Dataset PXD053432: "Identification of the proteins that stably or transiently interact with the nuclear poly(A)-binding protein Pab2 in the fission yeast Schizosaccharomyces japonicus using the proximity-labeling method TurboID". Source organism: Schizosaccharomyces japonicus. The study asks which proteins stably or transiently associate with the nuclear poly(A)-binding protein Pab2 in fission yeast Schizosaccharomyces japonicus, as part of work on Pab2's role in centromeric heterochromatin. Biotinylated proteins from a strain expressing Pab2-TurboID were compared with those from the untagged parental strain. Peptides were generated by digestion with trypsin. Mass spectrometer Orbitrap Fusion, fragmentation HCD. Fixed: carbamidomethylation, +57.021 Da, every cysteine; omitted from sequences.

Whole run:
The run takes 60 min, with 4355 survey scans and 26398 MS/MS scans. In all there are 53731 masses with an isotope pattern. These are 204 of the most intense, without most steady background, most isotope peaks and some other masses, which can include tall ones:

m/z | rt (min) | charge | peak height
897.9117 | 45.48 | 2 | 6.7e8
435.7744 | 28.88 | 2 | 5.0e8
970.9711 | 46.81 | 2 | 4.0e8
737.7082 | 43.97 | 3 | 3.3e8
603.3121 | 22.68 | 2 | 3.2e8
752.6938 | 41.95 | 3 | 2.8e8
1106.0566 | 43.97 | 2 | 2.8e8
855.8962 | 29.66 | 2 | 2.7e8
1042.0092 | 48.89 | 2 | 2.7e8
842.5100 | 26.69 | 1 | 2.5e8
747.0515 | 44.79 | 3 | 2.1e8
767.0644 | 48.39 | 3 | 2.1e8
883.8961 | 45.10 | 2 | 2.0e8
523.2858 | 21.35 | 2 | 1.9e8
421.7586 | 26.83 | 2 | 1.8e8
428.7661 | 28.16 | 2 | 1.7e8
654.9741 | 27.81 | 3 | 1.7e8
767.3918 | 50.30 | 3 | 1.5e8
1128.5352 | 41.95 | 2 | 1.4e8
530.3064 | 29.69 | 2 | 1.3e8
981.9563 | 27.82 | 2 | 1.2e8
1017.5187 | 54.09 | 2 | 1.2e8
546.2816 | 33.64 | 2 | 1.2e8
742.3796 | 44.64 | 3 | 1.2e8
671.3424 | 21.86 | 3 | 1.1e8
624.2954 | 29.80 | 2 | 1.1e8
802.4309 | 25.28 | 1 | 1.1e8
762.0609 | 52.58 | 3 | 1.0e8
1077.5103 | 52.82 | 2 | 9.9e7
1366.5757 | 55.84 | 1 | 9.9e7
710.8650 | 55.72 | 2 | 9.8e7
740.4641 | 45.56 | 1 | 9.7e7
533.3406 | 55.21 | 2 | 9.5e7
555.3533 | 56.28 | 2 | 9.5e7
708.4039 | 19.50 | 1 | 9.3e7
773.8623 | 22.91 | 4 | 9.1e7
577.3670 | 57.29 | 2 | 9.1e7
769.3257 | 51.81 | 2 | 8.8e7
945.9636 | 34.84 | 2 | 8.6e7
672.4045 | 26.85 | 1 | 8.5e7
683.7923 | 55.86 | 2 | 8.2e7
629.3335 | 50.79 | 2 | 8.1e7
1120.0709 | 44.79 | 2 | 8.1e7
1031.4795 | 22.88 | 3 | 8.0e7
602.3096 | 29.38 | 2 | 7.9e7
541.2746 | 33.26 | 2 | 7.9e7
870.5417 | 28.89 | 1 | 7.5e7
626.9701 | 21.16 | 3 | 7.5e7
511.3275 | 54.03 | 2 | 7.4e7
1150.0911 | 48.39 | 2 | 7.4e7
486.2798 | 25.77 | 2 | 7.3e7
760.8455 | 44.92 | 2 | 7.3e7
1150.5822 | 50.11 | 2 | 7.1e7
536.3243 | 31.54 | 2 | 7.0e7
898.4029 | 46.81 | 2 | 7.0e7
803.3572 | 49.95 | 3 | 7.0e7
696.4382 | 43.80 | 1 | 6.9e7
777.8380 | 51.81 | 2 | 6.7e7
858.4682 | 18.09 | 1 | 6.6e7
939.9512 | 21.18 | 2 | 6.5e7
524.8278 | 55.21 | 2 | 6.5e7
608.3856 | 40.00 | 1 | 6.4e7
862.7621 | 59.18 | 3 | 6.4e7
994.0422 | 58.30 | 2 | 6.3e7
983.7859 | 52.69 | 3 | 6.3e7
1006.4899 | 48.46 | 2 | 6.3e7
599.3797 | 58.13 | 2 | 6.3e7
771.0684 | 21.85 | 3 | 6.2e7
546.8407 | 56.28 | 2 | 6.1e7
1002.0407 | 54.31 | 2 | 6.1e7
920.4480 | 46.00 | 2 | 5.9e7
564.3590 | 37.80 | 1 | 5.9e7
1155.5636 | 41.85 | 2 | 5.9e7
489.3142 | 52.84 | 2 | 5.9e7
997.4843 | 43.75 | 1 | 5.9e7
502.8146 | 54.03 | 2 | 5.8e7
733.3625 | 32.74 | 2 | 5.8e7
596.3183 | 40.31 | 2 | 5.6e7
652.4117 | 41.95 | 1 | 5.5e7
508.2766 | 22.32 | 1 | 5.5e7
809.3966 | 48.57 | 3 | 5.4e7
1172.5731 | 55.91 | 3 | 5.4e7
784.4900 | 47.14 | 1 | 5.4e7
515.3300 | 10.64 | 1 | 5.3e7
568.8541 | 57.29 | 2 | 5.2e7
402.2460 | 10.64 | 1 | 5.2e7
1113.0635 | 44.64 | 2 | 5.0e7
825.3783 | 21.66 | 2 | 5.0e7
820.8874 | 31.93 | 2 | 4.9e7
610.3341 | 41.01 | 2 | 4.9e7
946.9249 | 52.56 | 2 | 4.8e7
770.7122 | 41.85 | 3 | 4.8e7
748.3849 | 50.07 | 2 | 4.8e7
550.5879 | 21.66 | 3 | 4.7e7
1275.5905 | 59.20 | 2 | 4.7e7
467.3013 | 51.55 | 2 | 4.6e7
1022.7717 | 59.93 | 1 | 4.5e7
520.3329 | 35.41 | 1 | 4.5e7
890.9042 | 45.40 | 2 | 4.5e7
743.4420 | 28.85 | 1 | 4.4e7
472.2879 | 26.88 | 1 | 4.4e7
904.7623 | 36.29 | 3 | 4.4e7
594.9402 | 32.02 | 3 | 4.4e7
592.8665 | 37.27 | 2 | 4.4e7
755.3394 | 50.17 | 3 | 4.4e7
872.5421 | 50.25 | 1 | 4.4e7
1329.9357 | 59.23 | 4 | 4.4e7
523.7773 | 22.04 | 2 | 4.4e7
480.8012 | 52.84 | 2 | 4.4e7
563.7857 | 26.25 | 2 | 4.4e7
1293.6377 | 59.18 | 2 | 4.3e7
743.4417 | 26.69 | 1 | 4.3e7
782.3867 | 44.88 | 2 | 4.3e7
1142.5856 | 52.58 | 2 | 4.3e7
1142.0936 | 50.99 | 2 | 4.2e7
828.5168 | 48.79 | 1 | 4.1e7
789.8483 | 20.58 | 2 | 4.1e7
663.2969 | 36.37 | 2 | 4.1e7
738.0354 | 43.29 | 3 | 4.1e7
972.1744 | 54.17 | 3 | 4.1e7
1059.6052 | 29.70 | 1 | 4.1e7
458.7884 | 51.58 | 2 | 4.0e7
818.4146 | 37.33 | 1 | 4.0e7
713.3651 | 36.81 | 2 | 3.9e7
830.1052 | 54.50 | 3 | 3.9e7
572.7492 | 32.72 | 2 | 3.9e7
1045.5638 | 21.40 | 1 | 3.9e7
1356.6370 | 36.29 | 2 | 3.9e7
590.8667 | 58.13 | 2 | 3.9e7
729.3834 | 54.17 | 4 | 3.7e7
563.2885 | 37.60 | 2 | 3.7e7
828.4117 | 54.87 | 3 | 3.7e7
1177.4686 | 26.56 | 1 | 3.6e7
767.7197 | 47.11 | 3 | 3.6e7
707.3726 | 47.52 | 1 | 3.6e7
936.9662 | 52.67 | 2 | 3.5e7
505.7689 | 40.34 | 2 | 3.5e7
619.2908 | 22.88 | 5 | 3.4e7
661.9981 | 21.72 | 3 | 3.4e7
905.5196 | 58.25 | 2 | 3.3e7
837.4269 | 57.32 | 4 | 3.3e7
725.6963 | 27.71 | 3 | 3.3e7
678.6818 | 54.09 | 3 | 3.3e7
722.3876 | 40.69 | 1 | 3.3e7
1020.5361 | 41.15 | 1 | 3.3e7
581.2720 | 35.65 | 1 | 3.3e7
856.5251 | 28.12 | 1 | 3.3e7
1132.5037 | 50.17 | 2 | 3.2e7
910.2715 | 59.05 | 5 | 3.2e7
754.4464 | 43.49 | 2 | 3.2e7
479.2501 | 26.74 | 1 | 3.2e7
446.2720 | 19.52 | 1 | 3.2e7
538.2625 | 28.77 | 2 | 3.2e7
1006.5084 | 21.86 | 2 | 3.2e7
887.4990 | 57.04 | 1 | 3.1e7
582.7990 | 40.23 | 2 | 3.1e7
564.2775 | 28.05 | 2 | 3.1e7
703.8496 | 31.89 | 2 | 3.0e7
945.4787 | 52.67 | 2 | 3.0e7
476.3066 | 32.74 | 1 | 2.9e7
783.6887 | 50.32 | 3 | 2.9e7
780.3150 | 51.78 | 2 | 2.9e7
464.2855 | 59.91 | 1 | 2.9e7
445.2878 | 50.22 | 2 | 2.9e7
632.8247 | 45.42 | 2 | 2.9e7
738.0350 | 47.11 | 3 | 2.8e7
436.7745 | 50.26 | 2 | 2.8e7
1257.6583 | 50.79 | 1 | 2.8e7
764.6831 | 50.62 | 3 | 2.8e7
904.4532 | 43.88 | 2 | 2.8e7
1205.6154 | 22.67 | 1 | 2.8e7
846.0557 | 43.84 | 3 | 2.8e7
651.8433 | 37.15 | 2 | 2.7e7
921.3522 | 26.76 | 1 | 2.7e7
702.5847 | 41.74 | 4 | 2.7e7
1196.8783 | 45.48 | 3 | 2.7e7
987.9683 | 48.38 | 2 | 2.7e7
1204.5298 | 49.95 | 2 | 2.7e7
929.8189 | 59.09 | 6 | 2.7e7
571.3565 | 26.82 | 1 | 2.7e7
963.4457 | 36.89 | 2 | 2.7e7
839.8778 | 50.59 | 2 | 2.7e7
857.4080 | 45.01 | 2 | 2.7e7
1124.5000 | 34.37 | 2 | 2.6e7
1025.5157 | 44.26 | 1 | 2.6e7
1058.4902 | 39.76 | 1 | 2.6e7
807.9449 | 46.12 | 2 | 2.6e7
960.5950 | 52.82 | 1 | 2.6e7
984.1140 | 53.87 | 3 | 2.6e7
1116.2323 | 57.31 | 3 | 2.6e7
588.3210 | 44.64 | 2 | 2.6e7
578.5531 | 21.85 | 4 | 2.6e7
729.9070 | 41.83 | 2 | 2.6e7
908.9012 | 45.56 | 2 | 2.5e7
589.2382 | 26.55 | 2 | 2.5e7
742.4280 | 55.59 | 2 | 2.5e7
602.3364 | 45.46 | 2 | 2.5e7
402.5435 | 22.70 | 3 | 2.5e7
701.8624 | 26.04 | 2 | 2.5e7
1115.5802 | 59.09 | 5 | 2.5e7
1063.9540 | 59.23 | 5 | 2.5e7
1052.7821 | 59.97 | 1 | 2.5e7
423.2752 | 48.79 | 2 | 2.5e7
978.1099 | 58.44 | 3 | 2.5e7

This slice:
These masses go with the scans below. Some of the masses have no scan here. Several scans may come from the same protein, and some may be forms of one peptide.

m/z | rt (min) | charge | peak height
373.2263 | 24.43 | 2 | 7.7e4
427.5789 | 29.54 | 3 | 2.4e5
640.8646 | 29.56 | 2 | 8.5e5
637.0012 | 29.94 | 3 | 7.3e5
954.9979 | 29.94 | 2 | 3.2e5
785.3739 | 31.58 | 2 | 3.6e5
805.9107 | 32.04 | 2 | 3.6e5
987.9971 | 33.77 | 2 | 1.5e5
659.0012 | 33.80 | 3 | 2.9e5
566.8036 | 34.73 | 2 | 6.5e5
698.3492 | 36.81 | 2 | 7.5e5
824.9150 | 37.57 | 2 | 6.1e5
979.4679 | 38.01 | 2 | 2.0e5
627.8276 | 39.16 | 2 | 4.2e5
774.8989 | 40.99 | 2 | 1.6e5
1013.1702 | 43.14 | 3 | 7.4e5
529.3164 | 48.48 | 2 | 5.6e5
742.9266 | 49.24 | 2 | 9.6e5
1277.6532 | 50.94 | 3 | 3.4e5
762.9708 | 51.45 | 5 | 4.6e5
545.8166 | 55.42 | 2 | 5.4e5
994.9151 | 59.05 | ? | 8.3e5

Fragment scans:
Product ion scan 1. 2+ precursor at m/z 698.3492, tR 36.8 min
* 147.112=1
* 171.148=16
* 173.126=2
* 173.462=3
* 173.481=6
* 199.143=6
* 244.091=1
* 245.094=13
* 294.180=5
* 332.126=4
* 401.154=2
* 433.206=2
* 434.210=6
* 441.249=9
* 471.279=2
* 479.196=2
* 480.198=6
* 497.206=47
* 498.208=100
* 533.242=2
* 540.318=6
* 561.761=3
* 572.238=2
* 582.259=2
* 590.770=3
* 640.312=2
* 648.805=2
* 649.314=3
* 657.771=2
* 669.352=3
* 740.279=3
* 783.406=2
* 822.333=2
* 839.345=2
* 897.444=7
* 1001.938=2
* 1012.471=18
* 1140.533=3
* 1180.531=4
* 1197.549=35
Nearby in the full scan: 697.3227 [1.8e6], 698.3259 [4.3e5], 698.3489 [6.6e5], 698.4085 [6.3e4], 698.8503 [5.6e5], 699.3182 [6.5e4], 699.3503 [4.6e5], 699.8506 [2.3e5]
Matches:
1. VVGQDNNEVFFK (99%)
Peak identities:
147.112,y1
294.180,y2
441.249,y3
540.318,y4
669.352,y5
783.406,y6
897.444,y7
1012.471,y8
1140.533,y9
1197.549,y10
648.805,y11²⁺
199.143,b2
561.761,y9-H2O²⁺
1180.531,y10-NH3
590.770,y10-NH3²⁺
640.312,y11-NH3²⁺
839.345,b8-NH3
171.148,a2

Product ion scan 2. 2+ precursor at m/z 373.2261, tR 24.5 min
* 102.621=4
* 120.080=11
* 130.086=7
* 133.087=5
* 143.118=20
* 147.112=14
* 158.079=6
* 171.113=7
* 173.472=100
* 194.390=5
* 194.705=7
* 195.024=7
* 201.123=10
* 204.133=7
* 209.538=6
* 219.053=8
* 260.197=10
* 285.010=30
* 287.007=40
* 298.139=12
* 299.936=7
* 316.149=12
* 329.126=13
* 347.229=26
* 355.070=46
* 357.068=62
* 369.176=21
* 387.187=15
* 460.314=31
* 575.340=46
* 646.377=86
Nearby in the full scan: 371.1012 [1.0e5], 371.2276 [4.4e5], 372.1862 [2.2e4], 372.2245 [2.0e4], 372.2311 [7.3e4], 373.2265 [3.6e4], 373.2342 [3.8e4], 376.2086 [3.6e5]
Matches:
1. VADISLK (98%)
Peak identities:
147.112,y1
260.197,y2
347.229,y3
460.314,y4
575.340,y5
646.377,y6
171.113,b2
130.086,y1-NH3
143.118,a2
298.139,internal DIS-H2O
316.149,internal DIS
387.187,internal ADIS

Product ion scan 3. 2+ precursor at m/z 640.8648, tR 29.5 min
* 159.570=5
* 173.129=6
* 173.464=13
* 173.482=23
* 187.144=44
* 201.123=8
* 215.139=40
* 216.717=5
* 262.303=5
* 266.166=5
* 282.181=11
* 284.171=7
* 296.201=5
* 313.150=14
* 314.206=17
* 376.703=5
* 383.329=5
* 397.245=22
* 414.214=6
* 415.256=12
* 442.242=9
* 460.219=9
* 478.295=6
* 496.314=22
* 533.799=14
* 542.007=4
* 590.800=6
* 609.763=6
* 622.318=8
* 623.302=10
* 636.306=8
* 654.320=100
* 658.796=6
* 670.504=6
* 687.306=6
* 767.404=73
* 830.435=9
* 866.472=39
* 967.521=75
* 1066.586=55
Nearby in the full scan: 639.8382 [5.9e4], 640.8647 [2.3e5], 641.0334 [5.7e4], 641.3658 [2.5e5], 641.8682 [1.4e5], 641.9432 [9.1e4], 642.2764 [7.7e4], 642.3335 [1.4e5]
Matches:
1. TIVTVIPDSAHK (99%)
Peak identities:
284.171,y2
442.242,y4
654.320,y6
767.404,y7
866.472,y8
967.521,y9
1066.586,y10
533.799,y10²⁺
215.139,b2
314.206,b3
415.256,b4
636.306,y6-H2O
296.201,b3-H2O
397.245,b4-H2O
496.314,b5-H2O
187.144,a2
173.129,internal VT-CO
201.123,internal VT

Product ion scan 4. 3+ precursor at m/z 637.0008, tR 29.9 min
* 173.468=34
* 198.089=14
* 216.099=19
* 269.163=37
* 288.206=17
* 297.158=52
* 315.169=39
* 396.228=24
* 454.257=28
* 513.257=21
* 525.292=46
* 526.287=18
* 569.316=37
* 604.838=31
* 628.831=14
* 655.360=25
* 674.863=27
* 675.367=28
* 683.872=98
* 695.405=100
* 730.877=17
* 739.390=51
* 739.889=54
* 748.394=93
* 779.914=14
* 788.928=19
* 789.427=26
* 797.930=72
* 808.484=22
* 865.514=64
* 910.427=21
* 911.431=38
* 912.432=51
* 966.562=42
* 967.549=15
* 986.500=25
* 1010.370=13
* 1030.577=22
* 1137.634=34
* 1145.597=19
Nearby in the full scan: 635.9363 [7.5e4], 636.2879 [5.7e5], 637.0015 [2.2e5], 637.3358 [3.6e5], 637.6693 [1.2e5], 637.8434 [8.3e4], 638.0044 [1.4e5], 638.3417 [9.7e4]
Matches:
1. GGTVVEGTAGNTGIGLAHAAR (99%)
Peak identities:
454.257,y4
525.292,y5
695.405,y7
808.484,y8
865.514,y9
966.562,y10
1137.634,y12
569.316,y12²⁺
604.838,y13²⁺
655.360,y14²⁺
683.872,y15²⁺
748.394,y16²⁺
797.930,y17²⁺
216.099,b3
315.169,b4
674.863,y15-H2O²⁺
675.367,y15-NH3²⁺
739.390,y16-H2O²⁺
739.889,y16-NH3²⁺
788.928,y17-H2O²⁺
789.427,y17-NH3²⁺
198.089,b3-H2O
297.158,b4-H2O
396.228,b5-H2O

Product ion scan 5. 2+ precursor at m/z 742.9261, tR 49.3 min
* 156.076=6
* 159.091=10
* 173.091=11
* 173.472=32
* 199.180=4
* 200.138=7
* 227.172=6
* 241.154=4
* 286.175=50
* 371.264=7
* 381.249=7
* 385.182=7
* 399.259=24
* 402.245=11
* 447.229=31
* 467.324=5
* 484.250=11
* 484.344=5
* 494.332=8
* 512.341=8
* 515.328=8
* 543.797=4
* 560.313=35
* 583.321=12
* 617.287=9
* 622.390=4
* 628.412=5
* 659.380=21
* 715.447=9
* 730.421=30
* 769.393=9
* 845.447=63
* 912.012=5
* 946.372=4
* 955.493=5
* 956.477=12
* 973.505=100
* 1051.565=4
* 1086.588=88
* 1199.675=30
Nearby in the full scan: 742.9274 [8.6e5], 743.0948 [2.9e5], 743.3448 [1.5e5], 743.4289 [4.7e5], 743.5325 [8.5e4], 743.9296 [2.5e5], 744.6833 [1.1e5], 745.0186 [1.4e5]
Matches:
1. TALLLQDAVLGTNR (99%)
Peak identities:
447.229,y4
560.313,y5
659.380,y6
730.421,y7
845.447,y8
973.505,y9
1086.588,y10
543.797,y10²⁺
1199.675,y11
173.091,b2
286.175,b3
399.259,b4
512.341,b5
955.493,y9-H2O
956.477,y9-NH3
381.249,b4-H2O
494.332,b5-H2O
622.390,b6-H2O
371.264,a4
199.180,internal LL-CO
227.172,internal LL

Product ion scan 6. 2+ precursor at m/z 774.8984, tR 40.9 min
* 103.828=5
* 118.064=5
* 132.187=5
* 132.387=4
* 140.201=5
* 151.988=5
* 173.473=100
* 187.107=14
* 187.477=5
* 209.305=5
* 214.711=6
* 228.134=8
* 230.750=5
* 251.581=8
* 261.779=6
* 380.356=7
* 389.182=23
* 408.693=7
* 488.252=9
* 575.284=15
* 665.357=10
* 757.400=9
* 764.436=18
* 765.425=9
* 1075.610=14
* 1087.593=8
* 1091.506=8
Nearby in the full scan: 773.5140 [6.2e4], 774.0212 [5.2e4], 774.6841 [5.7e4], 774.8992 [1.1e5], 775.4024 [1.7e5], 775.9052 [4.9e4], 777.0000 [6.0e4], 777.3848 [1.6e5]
Matches:
1. ETENPTIVFVTGNK (60%)
Peak identities:
665.357,y6
764.436,y7
1075.610,y10

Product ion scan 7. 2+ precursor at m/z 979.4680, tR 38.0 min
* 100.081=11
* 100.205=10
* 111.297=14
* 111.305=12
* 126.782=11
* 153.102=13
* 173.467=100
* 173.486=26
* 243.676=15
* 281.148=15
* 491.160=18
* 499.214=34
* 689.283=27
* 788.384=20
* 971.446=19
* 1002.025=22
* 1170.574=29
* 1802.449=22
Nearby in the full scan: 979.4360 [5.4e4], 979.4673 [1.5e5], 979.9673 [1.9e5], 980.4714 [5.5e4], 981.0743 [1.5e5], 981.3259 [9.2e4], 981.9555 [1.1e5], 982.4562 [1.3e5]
Matches:
1. [+42.0106]-SSNCVVVHNISNEVTEK (60%)
Peak identities:
1170.574,y10
491.160,b4
689.283,b6
788.384,y7-H2O

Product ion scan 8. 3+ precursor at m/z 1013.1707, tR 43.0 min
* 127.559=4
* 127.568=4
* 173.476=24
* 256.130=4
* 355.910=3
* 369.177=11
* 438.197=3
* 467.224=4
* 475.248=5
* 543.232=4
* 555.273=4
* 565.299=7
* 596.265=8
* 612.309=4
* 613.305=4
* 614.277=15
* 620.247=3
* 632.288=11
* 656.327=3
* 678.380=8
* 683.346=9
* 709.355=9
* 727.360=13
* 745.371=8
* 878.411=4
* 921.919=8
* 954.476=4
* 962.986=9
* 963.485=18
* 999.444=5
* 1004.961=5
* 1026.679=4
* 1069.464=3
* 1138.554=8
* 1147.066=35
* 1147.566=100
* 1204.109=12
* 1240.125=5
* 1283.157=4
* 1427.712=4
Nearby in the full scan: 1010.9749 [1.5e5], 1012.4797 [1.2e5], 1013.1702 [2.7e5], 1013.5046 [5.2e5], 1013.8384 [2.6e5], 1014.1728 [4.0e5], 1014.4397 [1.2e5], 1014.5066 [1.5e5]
Matches:
1. ATTAESALPAAEPVITSSGTLAEADAHGAAEK (60%)
Peak identities:
475.248,y5
612.309,y6
683.346,y7
962.986,y20²⁺
1147.066,y24²⁺
632.288,b7
745.371,b8
954.476,y20-NH3²⁺
1138.554,y24-NH3²⁺
256.130,b3-H2O
614.277,b7-H2O
727.360,b8-H2O
369.177,internal PAAE
565.299,internal PAAEPV
963.485,y20²⁺ 13C

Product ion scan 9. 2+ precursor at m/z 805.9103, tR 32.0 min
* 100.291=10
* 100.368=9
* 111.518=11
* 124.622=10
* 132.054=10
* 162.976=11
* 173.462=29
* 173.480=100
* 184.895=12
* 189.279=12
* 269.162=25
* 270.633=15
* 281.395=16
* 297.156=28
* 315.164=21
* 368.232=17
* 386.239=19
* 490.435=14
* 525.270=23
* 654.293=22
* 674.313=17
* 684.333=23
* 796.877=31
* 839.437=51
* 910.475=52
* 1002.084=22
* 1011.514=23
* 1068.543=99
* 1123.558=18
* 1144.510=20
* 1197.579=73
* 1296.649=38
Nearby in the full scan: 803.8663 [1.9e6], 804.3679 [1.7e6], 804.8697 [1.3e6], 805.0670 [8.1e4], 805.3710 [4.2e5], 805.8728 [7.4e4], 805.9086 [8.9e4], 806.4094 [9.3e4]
Matches:
1. GGTVVEGTAGNTGIGLAH (90%)
Peak identities:
839.437,y9
910.475,y10
1011.514,y11
1068.543,y12
1197.579,y13
1296.649,y14
315.164,b4
297.156,b4-H2O
525.270,b6-H2O

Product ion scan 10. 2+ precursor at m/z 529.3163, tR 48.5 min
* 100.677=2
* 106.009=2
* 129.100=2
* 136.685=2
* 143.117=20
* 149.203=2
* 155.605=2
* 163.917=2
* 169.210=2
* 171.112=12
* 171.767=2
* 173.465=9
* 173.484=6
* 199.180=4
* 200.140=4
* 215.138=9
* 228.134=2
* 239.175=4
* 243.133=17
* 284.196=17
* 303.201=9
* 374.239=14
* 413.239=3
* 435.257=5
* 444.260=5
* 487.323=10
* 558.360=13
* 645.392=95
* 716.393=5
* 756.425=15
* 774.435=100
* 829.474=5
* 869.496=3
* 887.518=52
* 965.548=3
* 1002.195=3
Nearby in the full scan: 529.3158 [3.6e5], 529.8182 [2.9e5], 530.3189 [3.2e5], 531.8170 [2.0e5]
Matches:
1. GLLESALAGVK (99%)
Peak identities:
303.201,y3
374.239,y4
487.323,y5
558.360,y6
645.392,y7
774.435,y8
887.518,y9
444.260,y9²⁺
171.112,b2
284.196,b3
413.239,b4
129.100,y1-H2O
756.425,y8-H2O
435.257,y9-H2O²⁺
143.117,a2
215.138,internal LE-CO
228.134,internal AGV
243.133,internal LE

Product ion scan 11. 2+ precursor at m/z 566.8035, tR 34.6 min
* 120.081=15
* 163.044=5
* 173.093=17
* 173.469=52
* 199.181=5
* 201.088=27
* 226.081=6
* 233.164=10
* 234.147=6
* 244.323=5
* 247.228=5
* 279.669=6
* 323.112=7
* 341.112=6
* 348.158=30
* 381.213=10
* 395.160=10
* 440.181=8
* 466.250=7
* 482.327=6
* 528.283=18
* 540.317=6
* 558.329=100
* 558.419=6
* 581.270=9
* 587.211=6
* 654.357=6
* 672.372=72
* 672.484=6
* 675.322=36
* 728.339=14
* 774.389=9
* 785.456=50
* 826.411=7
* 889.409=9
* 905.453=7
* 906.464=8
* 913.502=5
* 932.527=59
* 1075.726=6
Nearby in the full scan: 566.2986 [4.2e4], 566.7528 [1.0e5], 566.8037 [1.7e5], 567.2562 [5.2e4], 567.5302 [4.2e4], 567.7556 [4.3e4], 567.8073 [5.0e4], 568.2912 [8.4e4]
Matches:
1. AEFLNPGGSIK (90%)
Peak identities:
558.329,y6
279.669,y6²⁺
672.372,y7
785.456,y8
932.527,y9
201.088,b2
348.158,b3
540.317,y6-H2O
654.357,y7-H2O
173.093,a2
120.081,imm. F

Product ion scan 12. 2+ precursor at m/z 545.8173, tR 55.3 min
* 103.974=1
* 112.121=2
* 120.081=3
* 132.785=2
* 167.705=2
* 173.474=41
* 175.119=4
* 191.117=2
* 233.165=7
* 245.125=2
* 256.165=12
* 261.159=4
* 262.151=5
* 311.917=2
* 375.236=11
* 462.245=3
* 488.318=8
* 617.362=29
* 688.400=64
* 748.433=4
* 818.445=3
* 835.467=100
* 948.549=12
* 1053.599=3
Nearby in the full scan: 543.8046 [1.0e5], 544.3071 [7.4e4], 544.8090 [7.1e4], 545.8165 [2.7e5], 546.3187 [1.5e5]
Matches:
1. AAIFAELLSR (99%)
Peak identities:
175.119,y1
262.151,y2
375.236,y3
488.318,y4
617.362,y5
688.400,y6
835.467,y7
948.549,y8
256.165,b3
245.125,y2-NH3
818.445,y7-NH3
233.165,internal IF-CO
261.159,internal IF
120.081,imm. F

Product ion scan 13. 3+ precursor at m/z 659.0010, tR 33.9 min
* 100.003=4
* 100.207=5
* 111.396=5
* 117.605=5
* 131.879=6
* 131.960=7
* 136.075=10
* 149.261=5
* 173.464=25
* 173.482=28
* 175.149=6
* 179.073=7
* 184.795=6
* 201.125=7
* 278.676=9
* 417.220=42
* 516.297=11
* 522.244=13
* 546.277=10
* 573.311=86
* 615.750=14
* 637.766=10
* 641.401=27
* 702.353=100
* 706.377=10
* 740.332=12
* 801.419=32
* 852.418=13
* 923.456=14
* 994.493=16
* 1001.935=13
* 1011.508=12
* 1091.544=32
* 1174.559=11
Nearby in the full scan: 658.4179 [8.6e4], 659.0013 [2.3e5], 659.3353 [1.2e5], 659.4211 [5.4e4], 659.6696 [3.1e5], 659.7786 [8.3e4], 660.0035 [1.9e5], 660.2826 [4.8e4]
Matches:
1. GKNPVIEGDTYVEGVGQGR (90%)
Peak identities:
417.220,y4
573.311,y6
702.353,y7
801.419,y8
1011.508,b10
1174.559,b11
994.493,b10-NH3
136.075,imm. Y

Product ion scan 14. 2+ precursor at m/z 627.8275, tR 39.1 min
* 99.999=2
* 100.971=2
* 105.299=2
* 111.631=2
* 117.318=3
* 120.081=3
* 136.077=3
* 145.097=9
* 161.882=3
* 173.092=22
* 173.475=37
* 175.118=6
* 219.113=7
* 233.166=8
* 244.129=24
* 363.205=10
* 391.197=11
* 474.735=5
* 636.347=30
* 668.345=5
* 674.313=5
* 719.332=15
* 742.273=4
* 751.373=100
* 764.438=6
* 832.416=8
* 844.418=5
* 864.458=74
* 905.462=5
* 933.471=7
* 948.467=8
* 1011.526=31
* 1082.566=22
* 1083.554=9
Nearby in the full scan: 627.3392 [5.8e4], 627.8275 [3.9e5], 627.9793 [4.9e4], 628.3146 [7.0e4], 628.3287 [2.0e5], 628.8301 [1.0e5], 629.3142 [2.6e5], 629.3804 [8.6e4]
Matches:
1. TAAFLN[+0.9840]GYIQR (99%)
Peak identities:
175.118,y1
636.347,y5
751.373,y6
864.458,y7
1011.526,y8
1082.566,y9
173.092,b2
244.129,b3
391.197,b4
145.097,a2
363.205,a4
219.113,internal AF
120.081,imm. F
136.077,imm. Y

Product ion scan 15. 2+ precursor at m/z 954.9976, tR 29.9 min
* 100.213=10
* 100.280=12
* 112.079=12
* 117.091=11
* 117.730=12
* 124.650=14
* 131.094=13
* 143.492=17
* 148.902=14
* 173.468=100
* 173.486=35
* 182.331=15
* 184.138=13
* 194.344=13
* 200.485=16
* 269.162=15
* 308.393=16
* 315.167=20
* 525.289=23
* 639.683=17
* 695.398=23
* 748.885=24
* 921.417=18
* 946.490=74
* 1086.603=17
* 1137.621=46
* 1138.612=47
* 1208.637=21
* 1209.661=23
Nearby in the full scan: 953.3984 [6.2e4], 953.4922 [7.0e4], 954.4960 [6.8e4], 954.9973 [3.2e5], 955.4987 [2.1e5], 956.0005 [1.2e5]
The same neutral mass as scan 4, at another charge and at about the same time. Shared peaks include that scan's b4, y5, y7 and y12.
Matches:
1. GGTVVEGTAGNTGIGLAHAAR (90%)
Peak identities:
525.289,y5
695.398,y7
1137.621,y12
1208.637,y13
315.167,b4
946.490,parent-NH3²⁺

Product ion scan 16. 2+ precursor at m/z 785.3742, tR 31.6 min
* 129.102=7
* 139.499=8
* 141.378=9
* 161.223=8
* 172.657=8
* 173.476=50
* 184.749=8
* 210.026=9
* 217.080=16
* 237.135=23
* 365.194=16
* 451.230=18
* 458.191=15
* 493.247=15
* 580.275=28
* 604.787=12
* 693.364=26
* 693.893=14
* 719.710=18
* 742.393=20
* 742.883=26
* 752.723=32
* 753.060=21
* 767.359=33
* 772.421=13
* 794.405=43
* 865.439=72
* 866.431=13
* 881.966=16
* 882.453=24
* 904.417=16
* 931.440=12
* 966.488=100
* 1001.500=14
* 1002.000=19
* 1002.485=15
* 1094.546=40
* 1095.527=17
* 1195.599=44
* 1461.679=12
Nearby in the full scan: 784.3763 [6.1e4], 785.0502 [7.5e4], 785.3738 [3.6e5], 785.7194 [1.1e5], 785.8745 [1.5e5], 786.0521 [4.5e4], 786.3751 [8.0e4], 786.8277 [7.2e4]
Matches:
1. SEGTTQTATIEFER (99%)
Peak identities:
451.230,y3
580.275,y4
693.364,y5
794.405,y6
865.439,y7
966.488,y8
1094.546,y9
1195.599,y10
217.080,b2
458.191,b5-H2O

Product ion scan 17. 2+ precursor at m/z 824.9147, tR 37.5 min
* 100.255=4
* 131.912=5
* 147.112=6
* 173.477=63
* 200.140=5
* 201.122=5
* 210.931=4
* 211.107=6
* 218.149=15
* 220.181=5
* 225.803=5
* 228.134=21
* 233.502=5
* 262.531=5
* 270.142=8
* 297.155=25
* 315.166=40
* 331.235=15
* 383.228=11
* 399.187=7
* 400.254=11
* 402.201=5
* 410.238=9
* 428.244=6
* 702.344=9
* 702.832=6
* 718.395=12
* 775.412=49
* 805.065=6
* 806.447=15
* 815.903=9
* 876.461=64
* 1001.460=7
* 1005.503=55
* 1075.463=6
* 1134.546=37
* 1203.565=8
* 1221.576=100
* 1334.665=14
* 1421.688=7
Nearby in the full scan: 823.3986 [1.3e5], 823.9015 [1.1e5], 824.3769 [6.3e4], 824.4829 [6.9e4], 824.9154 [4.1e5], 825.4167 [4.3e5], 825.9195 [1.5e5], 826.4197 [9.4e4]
Matches:
1. LNSLSEETGCNILAK (99%)
Peak identities:
147.112,y1
218.149,y2
331.235,y3
718.395,y6
775.412,y7
876.461,y8
1005.503,y9
1134.546,y10
1221.576,y11
1334.665,y12
1421.688,y13
228.134,b2
315.166,b3
428.244,b4
201.122,y2-NH3
1203.565,y11-H2O
702.344,y13-H2O²⁺
702.832,y13-NH3²⁺
211.107,b2-NH3
297.155,b3-H2O
410.238,b4-H2O
200.140,a2
400.254,a4
815.903,parent-H2O²⁺
402.201,internal NSLS

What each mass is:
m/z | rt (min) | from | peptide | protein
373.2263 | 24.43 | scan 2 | VADISLK | vip1
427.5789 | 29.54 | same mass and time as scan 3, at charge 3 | TIVTVIPDSAHK | cys11
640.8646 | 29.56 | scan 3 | TIVTVIPDSAHK | cys11
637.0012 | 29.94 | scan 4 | GGTVVEGTAGNTGIGLAHAAR | cys11
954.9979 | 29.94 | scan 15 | GGTVVEGTAGNTGIGLAHAAR | cys11
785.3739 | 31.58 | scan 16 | SEGTTQTATIEFER | vip1
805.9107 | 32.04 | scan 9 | GGTVVEGTAGNTGIGLAH | cys11
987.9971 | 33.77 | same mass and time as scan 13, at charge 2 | GKNPVIEGDTYVEGVGQGR | cys11
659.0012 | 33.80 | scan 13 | GKNPVIEGDTYVEGVGQGR | cys11
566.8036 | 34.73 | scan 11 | AEFLNPGGSIK | cys11
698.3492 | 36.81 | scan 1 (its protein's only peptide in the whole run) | VVGQDNNEVFFK | pmt3 (rests on one peptide)
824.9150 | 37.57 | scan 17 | LNSLSEETGCNILAK | cys11
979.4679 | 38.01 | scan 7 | [+42.0106]-SSNCVVVHNISNEVTEK (uncertain) | vip1, if the peptide is right
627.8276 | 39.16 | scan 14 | TAAFLN[+0.9840]GYIQR | vip1
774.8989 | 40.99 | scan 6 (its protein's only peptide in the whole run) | ETENPTIVFVTGNK (uncertain) | ham1, if the peptide is right (rests on one peptide)
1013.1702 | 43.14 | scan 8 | ATTAESALPAAEPVITSSGTLAEADAHGAAEK (uncertain) | vip1, if the peptide is right
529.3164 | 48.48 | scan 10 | GLLESALAGVK | vip1
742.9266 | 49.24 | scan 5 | TALLLQDAVLGTNR | vip1
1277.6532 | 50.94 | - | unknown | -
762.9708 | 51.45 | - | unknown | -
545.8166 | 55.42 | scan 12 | AAIFAELLSR | vip1
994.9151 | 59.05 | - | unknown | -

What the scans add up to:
- Scans 2, 5, 10, 12, 14 and 16: 6 peptides of RNA-binding protein Vip1 (vip1, B6K8E3). These scans cover residues 30-50, 56-69, 103-112, 139-149 and 177-187 of its 296 residues. Scans 7 and 8 may belong here too.
- Scans 3, 4, 9, 11, 13, 15 and 17: 6 peptides of Cysteine synthase 1 (cys11, B6JW15). These scans cover residues 28-53, 73-93, 229-247 and 308-319 of its 350 residues.